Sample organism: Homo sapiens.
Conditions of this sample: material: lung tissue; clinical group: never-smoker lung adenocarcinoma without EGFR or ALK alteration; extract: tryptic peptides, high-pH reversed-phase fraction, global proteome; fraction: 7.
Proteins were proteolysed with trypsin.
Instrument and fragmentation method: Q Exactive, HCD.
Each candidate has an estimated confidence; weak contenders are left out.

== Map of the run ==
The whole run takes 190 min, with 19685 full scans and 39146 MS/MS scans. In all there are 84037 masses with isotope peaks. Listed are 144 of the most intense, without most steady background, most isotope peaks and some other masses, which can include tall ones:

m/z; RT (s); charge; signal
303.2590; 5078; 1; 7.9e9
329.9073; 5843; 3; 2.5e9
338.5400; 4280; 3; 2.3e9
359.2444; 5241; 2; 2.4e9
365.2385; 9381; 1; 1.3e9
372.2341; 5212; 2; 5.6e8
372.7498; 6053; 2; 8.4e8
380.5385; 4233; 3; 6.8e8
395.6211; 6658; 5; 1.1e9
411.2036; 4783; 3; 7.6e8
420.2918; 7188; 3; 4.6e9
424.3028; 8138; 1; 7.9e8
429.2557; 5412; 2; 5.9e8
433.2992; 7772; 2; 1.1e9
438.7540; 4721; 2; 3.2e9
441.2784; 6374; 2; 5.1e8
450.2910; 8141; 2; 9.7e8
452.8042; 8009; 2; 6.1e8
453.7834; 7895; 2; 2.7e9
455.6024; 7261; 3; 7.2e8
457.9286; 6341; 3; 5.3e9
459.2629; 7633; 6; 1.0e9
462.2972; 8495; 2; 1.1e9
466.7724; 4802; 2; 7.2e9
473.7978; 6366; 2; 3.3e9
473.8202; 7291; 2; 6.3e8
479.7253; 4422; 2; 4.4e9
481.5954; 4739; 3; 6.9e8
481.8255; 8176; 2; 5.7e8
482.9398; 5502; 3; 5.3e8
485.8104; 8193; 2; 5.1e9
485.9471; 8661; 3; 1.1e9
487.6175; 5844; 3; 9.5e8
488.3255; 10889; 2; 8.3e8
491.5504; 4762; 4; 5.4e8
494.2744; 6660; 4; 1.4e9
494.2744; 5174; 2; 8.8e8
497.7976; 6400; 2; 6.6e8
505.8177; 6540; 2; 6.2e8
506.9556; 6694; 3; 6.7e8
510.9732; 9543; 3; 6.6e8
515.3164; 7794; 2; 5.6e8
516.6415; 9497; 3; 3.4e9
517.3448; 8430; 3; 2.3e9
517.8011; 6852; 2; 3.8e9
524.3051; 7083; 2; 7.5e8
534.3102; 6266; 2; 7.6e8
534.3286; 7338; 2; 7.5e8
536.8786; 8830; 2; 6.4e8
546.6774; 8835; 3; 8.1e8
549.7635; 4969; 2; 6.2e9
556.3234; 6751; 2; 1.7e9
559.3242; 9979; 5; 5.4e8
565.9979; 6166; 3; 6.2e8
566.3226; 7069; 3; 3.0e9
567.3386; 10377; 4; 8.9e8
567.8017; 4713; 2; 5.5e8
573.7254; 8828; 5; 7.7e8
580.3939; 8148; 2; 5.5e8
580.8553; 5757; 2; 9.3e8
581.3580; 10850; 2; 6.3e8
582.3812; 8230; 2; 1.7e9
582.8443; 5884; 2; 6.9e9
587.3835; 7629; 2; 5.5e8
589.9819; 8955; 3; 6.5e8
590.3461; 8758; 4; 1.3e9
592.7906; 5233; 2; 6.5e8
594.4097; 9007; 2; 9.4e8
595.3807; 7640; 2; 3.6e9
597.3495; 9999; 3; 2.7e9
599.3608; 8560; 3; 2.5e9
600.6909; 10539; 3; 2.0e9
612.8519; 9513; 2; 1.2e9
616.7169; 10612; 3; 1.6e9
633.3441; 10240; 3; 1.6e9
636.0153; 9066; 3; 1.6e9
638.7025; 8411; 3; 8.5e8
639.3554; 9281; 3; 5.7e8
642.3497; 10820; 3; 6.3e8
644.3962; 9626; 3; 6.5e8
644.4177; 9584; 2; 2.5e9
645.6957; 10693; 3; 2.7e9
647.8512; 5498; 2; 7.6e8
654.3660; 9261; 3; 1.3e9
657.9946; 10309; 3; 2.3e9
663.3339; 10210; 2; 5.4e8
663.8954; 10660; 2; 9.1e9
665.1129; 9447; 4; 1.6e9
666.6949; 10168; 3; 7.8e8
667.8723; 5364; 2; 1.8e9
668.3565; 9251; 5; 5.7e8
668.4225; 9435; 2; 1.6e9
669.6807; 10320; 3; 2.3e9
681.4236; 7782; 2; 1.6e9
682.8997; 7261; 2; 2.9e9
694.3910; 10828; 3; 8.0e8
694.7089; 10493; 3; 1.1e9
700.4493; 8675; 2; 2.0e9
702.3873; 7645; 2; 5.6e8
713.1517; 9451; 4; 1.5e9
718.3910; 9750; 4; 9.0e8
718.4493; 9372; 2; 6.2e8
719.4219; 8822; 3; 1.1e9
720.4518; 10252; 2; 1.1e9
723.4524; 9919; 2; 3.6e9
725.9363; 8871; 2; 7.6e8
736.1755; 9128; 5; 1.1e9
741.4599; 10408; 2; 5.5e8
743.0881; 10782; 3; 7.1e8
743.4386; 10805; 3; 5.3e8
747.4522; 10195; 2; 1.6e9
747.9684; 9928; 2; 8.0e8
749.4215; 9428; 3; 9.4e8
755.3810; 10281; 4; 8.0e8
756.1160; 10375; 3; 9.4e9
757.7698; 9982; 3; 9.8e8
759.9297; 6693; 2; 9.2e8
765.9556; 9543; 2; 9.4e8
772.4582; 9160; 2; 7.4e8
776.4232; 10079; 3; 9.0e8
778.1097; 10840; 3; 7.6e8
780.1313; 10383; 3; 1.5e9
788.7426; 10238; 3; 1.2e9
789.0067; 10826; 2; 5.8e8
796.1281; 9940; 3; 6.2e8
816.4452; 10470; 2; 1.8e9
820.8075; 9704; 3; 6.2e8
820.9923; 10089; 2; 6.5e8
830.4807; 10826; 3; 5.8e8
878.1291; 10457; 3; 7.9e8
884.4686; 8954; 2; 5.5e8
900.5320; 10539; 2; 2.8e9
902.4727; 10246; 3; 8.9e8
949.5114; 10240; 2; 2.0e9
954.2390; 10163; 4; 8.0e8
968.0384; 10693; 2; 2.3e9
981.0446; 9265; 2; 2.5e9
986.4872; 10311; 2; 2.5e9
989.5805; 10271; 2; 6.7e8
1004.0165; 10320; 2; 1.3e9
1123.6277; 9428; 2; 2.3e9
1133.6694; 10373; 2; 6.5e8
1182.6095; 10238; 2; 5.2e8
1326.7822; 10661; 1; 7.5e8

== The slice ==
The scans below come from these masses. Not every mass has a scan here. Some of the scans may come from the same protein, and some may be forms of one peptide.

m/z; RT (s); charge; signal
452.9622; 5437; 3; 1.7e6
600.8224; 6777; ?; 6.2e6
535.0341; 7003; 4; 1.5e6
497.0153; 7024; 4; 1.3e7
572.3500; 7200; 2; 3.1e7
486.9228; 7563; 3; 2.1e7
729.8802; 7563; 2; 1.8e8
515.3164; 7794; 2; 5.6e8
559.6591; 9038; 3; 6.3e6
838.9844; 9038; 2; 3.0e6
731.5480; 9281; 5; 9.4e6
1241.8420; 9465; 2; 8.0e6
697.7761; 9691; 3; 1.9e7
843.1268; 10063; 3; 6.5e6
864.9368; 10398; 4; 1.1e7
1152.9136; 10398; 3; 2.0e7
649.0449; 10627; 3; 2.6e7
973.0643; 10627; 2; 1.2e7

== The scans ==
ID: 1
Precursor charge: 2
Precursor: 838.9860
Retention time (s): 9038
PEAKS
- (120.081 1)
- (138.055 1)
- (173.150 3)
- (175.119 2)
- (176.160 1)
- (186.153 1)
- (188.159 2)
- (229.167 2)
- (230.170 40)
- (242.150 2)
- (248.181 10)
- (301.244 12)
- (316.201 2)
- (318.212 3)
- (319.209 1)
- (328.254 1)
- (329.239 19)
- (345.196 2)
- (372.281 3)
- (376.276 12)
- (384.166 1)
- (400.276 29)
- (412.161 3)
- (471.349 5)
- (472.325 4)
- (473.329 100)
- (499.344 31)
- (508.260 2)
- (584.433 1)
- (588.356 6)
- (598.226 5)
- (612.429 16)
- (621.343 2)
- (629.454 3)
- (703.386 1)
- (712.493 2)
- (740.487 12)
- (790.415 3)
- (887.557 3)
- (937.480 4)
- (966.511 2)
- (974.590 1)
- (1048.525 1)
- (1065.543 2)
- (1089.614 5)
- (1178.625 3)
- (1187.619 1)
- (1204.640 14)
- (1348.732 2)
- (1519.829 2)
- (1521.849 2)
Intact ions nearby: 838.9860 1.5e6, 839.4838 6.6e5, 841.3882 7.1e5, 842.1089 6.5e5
Annotated peaks:
y(2) 473.329
whole tag 230.170
b(3) 499.344
b(2) 400.276
b(1) 329.239
b(4) 612.429
b(9) 1204.640
a(1) 301.244
y(1) 376.276
b(5) 740.487
y(3) 588.356
a(3) 471.349
b(8) 1089.614
y(6) 937.480
b(6) 887.557
y(8) 1178.625
a(2) 372.281
y(5) 790.415
int IQ 242.150
a(5) 712.493
y(10) 1348.732
y(7) 1065.543
a(4) 584.433
b(9)-NH3 1187.619
F immonium 120.081
y(4) 703.386
b(7) 974.590
Top candidate: (tmt)-VAVIQFSDDPK(tmt)
Reliability: secure, 99%
From: Collagen alpha-3(VI) chain (COL6A3, P12111)

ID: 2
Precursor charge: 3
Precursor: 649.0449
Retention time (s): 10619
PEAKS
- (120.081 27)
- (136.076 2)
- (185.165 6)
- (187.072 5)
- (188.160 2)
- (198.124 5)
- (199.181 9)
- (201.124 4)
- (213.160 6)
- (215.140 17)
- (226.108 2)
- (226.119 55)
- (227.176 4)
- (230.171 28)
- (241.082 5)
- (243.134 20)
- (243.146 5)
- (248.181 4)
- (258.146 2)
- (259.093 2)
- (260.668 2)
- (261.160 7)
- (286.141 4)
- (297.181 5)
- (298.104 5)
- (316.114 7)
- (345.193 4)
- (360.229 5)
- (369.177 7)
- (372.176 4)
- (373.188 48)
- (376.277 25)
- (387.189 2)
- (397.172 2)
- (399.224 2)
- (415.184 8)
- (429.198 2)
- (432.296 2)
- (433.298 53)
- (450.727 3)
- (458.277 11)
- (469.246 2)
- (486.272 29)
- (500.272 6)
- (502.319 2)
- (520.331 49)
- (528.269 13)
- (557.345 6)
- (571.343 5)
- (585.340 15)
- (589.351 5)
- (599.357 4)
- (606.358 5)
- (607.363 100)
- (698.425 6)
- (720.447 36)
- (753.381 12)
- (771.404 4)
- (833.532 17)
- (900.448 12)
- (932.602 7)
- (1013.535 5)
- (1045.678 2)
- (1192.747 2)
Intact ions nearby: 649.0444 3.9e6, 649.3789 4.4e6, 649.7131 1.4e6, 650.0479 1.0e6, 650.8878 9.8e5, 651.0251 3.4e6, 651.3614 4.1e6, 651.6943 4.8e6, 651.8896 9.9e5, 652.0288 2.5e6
Annotated peaks:
y(4) 607.363
int PQ 226.119
y(2) 433.298
y(3) 520.331
int PQF 373.188
y(5) 720.447
int PQFL 486.272
whole tag 230.171
F immonium 120.081
y(1) 376.277
b(2) 243.134
a(2) 215.140
y(6) 833.532
int PQFLV 585.340
b(5) 528.269
b(8) 900.448
b(7) 753.381
int LI-CO 199.181
int EEGV 415.184
int FL 261.160
y(7) 932.602
int EEG 316.114
int LV-CO 185.165
int LV 213.160
a(5) 500.272
int PQFLVL 698.425
int FLV 360.229
int EE-H2O 241.082
int PQ-CO 198.124
y(4)-H2O 589.351
int EEG-H2O 298.104
b(9) 1013.535
int EG 187.072
int EGV 286.141
int LI 227.176
int IS 201.124
b(3) 372.176
b(4) 429.198
int EE 259.093
y(8) 1045.678
y(3)²⁺ 260.668
y(9) 1192.747
y(3)-H2O 502.319
Top candidate: IEEGVPQFLVLISSGK(tmt)
Reliability: secure, 99%
From: Collagen alpha-3(VI) chain (COL6A3, P12111)

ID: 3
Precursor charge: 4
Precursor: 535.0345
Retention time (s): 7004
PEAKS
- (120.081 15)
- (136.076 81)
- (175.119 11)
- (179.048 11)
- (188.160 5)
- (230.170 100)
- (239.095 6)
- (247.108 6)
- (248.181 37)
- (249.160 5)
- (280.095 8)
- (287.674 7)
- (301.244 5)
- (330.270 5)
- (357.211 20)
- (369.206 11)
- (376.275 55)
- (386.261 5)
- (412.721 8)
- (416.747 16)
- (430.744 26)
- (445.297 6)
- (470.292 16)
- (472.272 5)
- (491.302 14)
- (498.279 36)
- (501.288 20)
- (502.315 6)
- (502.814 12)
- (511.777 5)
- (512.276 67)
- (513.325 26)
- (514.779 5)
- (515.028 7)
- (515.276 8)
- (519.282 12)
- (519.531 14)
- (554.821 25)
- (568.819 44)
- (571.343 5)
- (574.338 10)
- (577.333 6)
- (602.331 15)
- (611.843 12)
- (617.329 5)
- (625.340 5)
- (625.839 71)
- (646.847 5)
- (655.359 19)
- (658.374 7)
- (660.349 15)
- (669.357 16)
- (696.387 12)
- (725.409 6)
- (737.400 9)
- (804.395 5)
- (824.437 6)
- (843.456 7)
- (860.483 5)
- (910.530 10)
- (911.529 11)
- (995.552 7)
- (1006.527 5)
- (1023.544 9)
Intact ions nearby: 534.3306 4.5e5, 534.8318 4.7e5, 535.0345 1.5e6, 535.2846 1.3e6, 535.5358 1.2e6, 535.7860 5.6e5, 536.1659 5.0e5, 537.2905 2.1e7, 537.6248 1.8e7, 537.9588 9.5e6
Annotated peaks:
whole tag 230.170
Y immonium 136.076
b(8)²⁺ 625.839
b(6)²⁺ 512.276
y(1) 376.275
b(7)²⁺ 568.819
b(5)²⁺ 430.744
b(4)²⁺ 357.211
b(9)²⁺ 669.357
b(2)-NH3 470.292
F immonium 120.081
b(9)-H2O²⁺ 660.349
b(4)-NH3 696.387
b(6) 1023.544
a(6) 995.552
b(5)-NH3 843.456
b(8)-NH3²⁺ 617.329
b(5) 860.483
b(6)-NH3 1006.527
Top candidate: (tmt)-TRPEFYLNSYM(ox)NK(tmt)
Reliability: secure, 99%
From: Collagen alpha-3(VI) chain (COL6A3, P12111)

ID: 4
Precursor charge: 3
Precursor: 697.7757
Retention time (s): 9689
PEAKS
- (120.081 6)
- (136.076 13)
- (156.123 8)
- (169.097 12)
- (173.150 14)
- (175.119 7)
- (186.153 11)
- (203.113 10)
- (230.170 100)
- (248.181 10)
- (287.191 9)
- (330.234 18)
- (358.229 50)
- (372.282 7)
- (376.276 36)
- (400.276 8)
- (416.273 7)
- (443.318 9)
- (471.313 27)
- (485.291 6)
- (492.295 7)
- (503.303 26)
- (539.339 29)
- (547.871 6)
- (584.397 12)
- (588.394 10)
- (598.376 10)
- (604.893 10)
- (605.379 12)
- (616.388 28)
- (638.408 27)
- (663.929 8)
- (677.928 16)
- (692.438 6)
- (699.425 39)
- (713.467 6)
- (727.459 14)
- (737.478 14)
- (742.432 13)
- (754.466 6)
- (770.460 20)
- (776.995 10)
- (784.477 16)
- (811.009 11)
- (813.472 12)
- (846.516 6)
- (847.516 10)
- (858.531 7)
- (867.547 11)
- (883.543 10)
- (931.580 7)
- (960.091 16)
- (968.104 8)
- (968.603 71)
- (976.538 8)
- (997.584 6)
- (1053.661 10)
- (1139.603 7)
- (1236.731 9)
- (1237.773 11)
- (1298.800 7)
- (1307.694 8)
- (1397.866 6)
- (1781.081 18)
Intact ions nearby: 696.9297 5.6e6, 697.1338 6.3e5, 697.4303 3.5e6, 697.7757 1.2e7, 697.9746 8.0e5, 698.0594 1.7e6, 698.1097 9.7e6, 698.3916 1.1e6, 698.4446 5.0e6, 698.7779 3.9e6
Annotated peaks:
whole tag 230.170
b(1) 358.229
b(4) 699.425
y(1) 376.276
y(2) 539.339
b(2) 471.313
y(3) 638.408
b(5) 770.460
a(1) 330.234
b(8)²⁺ 677.928
b(9)²⁺ 727.459
y(4) 737.478
Y immonium 136.076
b(3) 584.397
y(11)²⁺ 867.547
y(10)²⁺ 811.009
b(6) 883.543
b(10)²⁺ 776.995
y(6)²⁺ 604.893
a(2) 443.318
b(11)²⁺ 858.531
y(9)²⁺ 754.466
y(5)²⁺ 547.871
b(7) 997.584
Top candidate: (tmt)-QIIDAINK(tmt)VVYK(tmt)
Reliability: secure, 99%
From: Collagen alpha-3(VI) chain (COL6A3, P12111)

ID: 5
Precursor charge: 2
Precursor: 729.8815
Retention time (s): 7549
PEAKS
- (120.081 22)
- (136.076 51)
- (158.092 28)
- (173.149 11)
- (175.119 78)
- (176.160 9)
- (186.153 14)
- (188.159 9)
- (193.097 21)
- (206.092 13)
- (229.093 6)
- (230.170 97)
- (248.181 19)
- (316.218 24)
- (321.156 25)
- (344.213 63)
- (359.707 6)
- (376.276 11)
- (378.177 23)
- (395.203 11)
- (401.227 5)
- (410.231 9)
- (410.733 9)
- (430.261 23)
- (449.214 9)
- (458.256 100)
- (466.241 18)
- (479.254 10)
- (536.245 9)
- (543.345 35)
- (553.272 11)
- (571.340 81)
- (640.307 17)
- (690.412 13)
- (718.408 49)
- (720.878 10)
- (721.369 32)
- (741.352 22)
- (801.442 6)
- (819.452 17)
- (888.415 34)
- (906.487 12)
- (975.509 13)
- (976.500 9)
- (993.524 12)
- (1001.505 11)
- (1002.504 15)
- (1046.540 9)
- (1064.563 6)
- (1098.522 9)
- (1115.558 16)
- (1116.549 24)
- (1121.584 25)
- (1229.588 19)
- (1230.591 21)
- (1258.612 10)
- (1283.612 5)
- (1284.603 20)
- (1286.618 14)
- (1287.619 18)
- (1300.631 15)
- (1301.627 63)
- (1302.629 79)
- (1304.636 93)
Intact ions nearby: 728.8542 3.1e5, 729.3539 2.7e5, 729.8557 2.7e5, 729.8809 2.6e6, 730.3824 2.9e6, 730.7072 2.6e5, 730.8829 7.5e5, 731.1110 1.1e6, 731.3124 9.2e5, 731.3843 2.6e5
Annotated peaks:
b(2) 458.256
whole tag 230.170
b(3) 571.340
y(1) 175.119
b(1) 344.213
Y immonium 136.076
b(4) 718.408
a(3) 543.345
y(8) 888.415
p-NH3²⁺ 721.369
y(1)-NH3 158.092
b(9) 1121.584
y(2)-NH3 321.156
a(1) 316.218
a(2) 430.261
y(3)-NH3 378.177
y(7) 741.352
F immonium 120.081
y(4) 466.241
y(6) 640.307
b(5) 819.452
y(10) 1115.558
a(4) 690.412
b(7)-H2O 975.509
b(6) 906.487
b(7) 993.524
y(9) 1001.505
y(5) 553.272
y(3) 395.203
p-H2O²⁺ 720.878
y(10)-NH3 1098.522
y(4)-NH3 449.214
b(8)-H2O 1046.540
y(5)-NH3 536.245
b(7)-NH3 976.500
b(5)-H2O 801.442
b(8) 1064.563
Top candidate: (tmt)-NNLFTSSAGYR
Reliability: secure, 99%
From: Collagen alpha-3(VI) chain (COL6A3, P12111)

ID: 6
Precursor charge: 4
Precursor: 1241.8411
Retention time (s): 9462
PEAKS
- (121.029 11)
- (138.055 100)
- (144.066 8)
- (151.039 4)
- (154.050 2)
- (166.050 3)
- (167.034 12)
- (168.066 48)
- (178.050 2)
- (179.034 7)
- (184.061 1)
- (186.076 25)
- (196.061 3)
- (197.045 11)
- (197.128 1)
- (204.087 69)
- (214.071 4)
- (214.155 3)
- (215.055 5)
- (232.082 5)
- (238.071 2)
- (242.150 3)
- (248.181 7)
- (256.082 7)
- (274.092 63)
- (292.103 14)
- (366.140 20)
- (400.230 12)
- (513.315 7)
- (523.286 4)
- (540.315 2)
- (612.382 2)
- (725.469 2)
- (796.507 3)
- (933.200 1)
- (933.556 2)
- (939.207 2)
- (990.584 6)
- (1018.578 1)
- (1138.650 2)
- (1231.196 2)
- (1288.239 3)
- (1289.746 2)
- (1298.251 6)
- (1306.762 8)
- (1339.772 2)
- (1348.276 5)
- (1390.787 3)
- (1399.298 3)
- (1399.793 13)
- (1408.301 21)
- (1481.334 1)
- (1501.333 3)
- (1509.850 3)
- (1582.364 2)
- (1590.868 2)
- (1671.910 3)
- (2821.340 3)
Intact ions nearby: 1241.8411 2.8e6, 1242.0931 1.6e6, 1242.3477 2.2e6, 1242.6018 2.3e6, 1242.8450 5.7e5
Annotated peaks:
HexNAc fragment oxonium 138.055
HexNAc oxonium 204.087
NeuAc-H2O oxonium 274.092
HexNAc-2H2O oxonium 168.066
HexNAc-H2O oxonium 186.076
Y1²⁺ 1408.301
HexHexNAc oxonium 366.140
NeuAc oxonium 292.103
y(4) 400.230
HexNAc fragment oxonium 144.066
Y0²⁺ 1306.762
y(5) 513.315
y(10) 990.584
int LQ-CO 214.155
Y4²⁺ 1671.910
int LQ 242.150
y(8) 796.507
Y2²⁺ 1509.850
y(6) 612.382
y(7) 725.469
Y3²⁺ 1590.868
y(9) 933.556
Y1³⁺ 939.207
Y1+Fuc²⁺ 1481.334
Top candidate: (tmt)-QLINALQIN(HexNAc4Hex5Fuc1NeuAc2)NTAVGHALVLPAGR via the M+1 peak
Reliability: probable, 90%
From: Collagen alpha-3(VI) chain (COL6A3, P12111)

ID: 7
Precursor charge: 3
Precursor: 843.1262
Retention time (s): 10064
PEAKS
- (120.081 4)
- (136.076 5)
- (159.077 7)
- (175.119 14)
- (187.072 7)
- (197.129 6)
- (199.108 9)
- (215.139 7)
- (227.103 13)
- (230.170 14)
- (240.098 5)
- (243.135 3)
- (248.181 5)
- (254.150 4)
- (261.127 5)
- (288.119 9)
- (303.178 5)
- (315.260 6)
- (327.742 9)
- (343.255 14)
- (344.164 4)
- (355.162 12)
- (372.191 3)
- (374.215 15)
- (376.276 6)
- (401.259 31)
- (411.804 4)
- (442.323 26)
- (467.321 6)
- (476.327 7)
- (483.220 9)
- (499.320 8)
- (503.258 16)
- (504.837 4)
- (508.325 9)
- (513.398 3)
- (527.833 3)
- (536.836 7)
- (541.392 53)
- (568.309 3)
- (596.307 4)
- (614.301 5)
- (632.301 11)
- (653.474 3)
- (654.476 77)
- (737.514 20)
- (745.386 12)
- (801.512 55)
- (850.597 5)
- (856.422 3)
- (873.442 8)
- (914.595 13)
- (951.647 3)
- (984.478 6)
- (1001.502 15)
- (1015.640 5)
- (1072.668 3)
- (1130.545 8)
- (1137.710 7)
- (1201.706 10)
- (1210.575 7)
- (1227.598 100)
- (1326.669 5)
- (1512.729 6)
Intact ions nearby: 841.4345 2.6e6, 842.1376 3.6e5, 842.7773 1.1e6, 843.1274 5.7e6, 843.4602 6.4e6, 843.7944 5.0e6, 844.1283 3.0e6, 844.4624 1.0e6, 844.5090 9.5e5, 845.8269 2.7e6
Annotated peaks:
y(10) 1227.598
b(4) 654.476
b(5) 801.512
b(3) 541.392
b(2) 442.323
b(5)-CH4SO 737.514
y(4) 503.258
y(3) 374.215
y(8) 1001.502
whole tag 230.170
y(1) 175.119
b(1) 343.255
int PE 227.103
b(6) 914.595
int PEQ 355.162
y(6) 745.386
y(5) 632.301
b(9) 1201.706
int TGE 288.119
int PEQQ 483.220
int PE-CO 199.108
y(9) 1130.545
y(7) 873.442
b(9)-CH4SO 1137.710
int GE 187.072
int LT 215.139
y(10)-NH3 1210.575
int TG 159.077
a(1) 315.260
y(13) 1512.729
y(8)-NH3 984.478
int VP 197.129
y(10)²⁺ 614.301
y(11) 1326.669
int LM(ox) 261.127
b(6)-CH4SO 850.597
b(7) 1015.640
y(2) 303.178
int PEQQL 596.307
a(3) 513.398
int LE 243.135
y(7)-NH3 856.422
b(7)-CH4SO 951.647
b(8) 1072.668
Top candidate: (tmt)-IVVLM(ox)LTGEVPEQQLEEAQR
Reliability: secure, 99%
From: Collagen alpha-3(VI) chain (COL6A3, P12111)

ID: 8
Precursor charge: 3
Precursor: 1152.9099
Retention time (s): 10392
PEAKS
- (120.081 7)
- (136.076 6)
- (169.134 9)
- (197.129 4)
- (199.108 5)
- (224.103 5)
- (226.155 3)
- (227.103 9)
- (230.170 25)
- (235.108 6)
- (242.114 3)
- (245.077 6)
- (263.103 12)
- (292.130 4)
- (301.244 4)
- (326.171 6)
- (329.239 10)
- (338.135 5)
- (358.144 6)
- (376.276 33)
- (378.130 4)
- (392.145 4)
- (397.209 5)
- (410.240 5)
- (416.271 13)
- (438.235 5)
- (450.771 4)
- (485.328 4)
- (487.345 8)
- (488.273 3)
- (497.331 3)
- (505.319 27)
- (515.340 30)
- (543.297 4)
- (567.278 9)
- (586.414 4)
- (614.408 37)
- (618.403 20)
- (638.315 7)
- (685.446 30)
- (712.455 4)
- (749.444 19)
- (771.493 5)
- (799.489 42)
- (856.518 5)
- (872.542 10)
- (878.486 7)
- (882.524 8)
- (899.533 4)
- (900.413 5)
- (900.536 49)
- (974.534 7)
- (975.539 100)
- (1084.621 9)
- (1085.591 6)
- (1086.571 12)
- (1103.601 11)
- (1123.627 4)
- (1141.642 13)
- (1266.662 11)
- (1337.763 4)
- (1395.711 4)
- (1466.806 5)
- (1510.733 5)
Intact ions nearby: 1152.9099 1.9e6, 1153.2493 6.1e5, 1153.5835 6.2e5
Annotated peaks:
y(6) 975.539
b(7) 900.536
b(6) 799.489
b(4) 614.408
y(1) 376.276
b(3) 515.340
b(5) 685.446
y(2) 505.319
whole tag 230.170
y(3) 618.403
y(4) 749.444
b(10) 1141.642
b(2) 416.271
y(7)-NH3 1086.571
int FD 263.103
y(8) 1266.662
y(7) 1103.601
a(7) 872.542
b(1) 329.239
int PV-CO 169.134
int PSGPVE 567.278
int PE 227.103
b(9) 1084.621
a(3) 487.345
b(7)-H2O 882.524
y(5) 878.486
F immonium 120.081
int PEM 358.144
int PVE 326.171
y(7)-H2O 1085.591
Y immonium 136.076
int DE 245.077
int FD-CO 235.108
y(10) 1510.733
a(6) 771.493
int TP 199.108
b(13) 1466.806
int PSGPV 438.235
int PSG-H2O 224.103
int PVEA 397.209
int DFD 378.130
int PV 197.129
y(7)-H2O²⁺ 543.297
b(12) 1337.763
a(1) 301.244
int FDE 392.145
a(4) 586.414
y(9) 1395.711
int YQ 292.130
b(10)-H2O 1123.627
y(6)²⁺ 488.273
b(3)-H2O 497.331
int PSG 242.114
Top candidate: (tmt)-VSVVANTPSGPVEAFDFDEYQPEMLEK(tmt)
Reliability: secure, 99%
From: Collagen alpha-3(VI) chain (COL6A3, P12111)

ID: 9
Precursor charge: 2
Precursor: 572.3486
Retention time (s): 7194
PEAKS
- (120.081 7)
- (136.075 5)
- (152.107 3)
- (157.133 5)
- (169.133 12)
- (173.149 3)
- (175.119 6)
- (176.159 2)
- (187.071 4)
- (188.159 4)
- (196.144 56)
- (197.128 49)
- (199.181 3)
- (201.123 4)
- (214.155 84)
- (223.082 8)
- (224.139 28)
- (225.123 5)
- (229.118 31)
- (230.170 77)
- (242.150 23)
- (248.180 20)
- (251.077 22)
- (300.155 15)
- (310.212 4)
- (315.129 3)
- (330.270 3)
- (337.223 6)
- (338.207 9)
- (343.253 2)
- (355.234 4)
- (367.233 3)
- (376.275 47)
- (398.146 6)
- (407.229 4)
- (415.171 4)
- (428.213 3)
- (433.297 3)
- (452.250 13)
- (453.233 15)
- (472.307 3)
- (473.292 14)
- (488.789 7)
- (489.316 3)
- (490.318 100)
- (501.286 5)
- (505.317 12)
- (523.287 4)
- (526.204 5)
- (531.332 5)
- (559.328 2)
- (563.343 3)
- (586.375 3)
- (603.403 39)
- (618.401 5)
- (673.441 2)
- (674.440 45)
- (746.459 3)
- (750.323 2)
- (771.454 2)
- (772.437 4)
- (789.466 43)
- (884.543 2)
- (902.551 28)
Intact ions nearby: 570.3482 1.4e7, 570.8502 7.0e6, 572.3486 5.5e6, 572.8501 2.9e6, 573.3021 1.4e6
Annotated peaks:
y(2) 490.318
a(2) 214.155
whole tag 230.170
y(1) 376.275
y(4) 674.440
y(5) 789.466
y(3) 603.403
int ID 229.118
b(2)-H2O 224.139
y(6) 902.551
b(2) 242.150
b(4)-NH3 453.233
int IDA 300.155
y(2)-NH3 473.292
b(4)-H2O 452.250
b(3)-NH3 338.207
b(3)-H2O 337.223
b(2)-NH3 225.123
y(5)-NH3 772.437
b(3) 355.234
b(5)-H2O 523.287
int ID-CO 201.123
int DA 187.071
p-H2O²⁺ 563.343
y(3)-NH3 586.375
y(2)-H2O 472.307
y(6)-H2O 884.543
y(5)-H2O 771.454
Top candidate: QIIDAINK(tmt)
Reliability: secure, 99%
From: Collagen alpha-3(VI) chain (COL6A3, P12111)

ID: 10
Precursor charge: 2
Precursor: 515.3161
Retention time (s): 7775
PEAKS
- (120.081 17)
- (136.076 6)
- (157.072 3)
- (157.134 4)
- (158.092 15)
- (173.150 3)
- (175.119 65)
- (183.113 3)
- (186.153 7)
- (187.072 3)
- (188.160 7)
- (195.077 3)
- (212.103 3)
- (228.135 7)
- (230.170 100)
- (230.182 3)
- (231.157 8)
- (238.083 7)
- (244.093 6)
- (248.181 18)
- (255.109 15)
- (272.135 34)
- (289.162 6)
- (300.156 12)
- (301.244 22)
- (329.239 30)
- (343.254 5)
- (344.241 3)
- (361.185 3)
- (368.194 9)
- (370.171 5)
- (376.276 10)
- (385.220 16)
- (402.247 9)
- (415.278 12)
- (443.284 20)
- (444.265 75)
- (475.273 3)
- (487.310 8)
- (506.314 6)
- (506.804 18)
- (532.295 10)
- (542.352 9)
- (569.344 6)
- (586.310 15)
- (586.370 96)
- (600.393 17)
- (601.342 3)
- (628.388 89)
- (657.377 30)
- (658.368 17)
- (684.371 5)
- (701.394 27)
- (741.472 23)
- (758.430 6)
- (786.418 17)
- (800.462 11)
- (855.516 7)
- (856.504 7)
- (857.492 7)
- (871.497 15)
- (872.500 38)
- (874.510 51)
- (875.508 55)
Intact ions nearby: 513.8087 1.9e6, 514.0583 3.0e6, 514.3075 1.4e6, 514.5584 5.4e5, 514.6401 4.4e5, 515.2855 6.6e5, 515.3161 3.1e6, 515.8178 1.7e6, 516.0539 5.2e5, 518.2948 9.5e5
Annotated peaks:
whole tag 230.170
y(5) 586.370
b(4) 628.388
b(2) 444.265
y(1) 175.119
y(2)-NH3 272.135
b(1) 329.239
y(6) 701.394
b(5) 741.472
a(1) 301.244
p-NH3²⁺ 506.804
a(4) 600.393
y(3)-NH3 385.220
y(1)-NH3 158.092
int DAI 300.156
y(3) 402.247
a(3) 487.310
b(6) 855.516
int LN 228.135
y(2) 289.162
y(5)-NH3 569.344
p-H2O²⁺ 506.314
y(6)-NH3 684.371
int DA 187.072
Top candidate: (tmt)-VDAILNR
Reliability: probable, 90%
From: Collagen alpha-3(VI) chain (COL6A3, P12111)

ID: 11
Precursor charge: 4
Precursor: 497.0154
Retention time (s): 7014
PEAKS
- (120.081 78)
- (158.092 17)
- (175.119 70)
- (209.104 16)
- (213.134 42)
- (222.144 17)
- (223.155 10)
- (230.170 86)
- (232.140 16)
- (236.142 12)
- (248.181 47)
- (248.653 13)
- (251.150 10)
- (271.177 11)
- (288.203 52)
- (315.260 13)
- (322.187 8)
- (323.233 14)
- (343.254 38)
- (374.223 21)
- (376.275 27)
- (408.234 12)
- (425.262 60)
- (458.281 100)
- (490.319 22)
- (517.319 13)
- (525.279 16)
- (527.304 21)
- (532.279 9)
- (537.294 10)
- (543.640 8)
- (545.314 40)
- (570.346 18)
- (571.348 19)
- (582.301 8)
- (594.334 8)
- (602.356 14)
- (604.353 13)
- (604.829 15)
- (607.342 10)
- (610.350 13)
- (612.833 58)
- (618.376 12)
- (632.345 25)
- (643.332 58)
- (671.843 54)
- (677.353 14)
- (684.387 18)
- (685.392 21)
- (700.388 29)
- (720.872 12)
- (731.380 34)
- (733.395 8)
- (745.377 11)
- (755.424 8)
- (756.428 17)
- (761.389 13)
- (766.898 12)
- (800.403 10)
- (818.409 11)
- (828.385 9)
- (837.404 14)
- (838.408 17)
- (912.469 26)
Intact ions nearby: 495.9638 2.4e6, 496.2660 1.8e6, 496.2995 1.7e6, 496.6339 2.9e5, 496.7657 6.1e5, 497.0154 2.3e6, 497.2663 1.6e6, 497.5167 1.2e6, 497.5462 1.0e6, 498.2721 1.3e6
Annotated peaks:
b(2) 458.281
whole tag 230.170
F immonium 120.081
y(1) 175.119
y(3) 425.262
b(10)²⁺ 643.332
y(11)²⁺ 612.833
b(11)²⁺ 671.843
y(2) 288.203
y(3)²⁺ 213.134
b(3) 545.314
b(1) 343.254
y(6) 700.388
y(8) 912.469
b(4) 632.345
b(3)-H2O 527.304
y(1)-NH3 158.092
int AH 209.104
y(12)²⁺ 677.353
a(3) 517.319
a(1) 315.260
b(5) 761.389
y(4)²⁺ 248.653
a(4) 604.353
y(3)-NH3 408.234
y(13)²⁺ 720.872
b(6) 818.409
b(12)²⁺ 745.377
y(2)-NH3 271.177
b(8)²⁺ 537.294
int HI-CO 223.155
int HI 251.150
b(6)-H2O 800.403
y(5)²⁺ 322.187
a(5) 733.395
Top candidate: (tmt)-IDSSEGVRPDGFAHIR
Reliability: secure, 99%
From: Collagen alpha-3(VI) chain (COL6A3, P12111)

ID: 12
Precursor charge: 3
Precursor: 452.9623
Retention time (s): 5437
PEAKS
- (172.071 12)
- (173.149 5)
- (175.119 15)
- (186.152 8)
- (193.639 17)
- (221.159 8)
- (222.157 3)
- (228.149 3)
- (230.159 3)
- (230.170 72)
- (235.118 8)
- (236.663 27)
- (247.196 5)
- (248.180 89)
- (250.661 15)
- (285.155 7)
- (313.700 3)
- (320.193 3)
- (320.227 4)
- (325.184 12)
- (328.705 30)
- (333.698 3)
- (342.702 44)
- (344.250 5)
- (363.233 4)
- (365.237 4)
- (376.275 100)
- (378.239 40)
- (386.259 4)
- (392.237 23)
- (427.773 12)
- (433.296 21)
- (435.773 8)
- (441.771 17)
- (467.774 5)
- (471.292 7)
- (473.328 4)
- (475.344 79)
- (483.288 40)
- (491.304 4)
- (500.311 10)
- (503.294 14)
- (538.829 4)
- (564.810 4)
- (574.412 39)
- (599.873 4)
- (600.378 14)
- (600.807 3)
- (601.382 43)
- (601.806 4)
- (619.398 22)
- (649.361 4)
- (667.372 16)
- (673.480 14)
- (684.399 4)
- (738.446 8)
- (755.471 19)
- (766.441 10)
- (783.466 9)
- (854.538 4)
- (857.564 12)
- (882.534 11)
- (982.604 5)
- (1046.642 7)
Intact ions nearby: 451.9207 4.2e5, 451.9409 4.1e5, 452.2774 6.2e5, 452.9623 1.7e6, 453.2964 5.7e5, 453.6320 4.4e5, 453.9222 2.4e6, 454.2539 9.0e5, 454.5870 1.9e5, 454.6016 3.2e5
Annotated peaks:
y(1) 376.275
y(2) 475.344
whole tag 230.170
b(4)²⁺ 342.702
b(2)-NH3 483.288
y(3) 574.412
b(5)²⁺ 392.237
a(5) 755.471
b(1)²⁺ 193.639
b(6)²⁺ 441.771
b(4)-NH3 667.372
b(2)²⁺ 250.661
y(4) 673.480
y(6) 857.564
b(6) 882.534
b(2) 500.311
b(5)-NH3 766.441
b(5) 783.466
a(6) 854.538
b(4) 684.399
b(7)²⁺ 491.304
b(4)-H2O²⁺ 333.698
Top candidate: (tmt)-RNPSVVVK(tmt)
Reliability: secure, 99%
From: Collagen alpha-3(VI) chain (COL6A3, P12111)

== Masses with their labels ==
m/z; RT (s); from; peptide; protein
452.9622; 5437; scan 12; (tmt)-RNPSVVVK(tmt); COL6A3
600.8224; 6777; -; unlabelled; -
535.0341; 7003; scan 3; (tmt)-TRPEFYLNSYM(ox)NK(tmt); COL6A3
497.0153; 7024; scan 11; (tmt)-IDSSEGVRPDGFAHIR; COL6A3
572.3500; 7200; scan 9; QIIDAINK(tmt); COL6A3
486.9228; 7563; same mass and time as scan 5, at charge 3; (tmt)-NNLFTSSAGYR; COL6A3
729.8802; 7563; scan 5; (tmt)-NNLFTSSAGYR; COL6A3
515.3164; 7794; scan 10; (tmt)-VDAILNR; COL6A3
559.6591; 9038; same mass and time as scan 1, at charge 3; (tmt)-VAVIQFSDDPK(tmt); COL6A3
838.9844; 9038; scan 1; (tmt)-VAVIQFSDDPK(tmt); COL6A3
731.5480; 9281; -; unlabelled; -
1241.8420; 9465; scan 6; (tmt)-QLINALQIN(HexNAc4Hex5Fuc1NeuAc2)NTAVGHALVLPAGR via the M+1 peak; COL6A3
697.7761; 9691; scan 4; (tmt)-QIIDAINK(tmt)VVYK(tmt); COL6A3
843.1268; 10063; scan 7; (tmt)-IVVLM(ox)LTGEVPEQQLEEAQR; COL6A3
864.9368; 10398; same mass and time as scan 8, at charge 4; (tmt)-VSVVANTPSGPVEAFDFDEYQPEMLEK(tmt); COL6A3
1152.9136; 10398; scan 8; (tmt)-VSVVANTPSGPVEAFDFDEYQPEMLEK(tmt); COL6A3
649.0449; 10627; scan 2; IEEGVPQFLVLISSGK(tmt); COL6A3
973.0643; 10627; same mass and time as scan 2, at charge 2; IEEGVPQFLVLISSGK(tmt); COL6A3

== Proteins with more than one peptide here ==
- Scans 1, 2, 3, 4, 5, 6, 7, 8, 9, 10, 11 and 12: 12 peptides of Collagen alpha-3(VI) chain (COL6A3, P12111). These scans cover residues 534-544, 1076-1088, 1149-1156, 1271-1281, 1332-1347, 1441-1456, 1701-1712, 1862-1868, 1887-1913, 2550-2572 and 2738-2757 of its 3177 residues.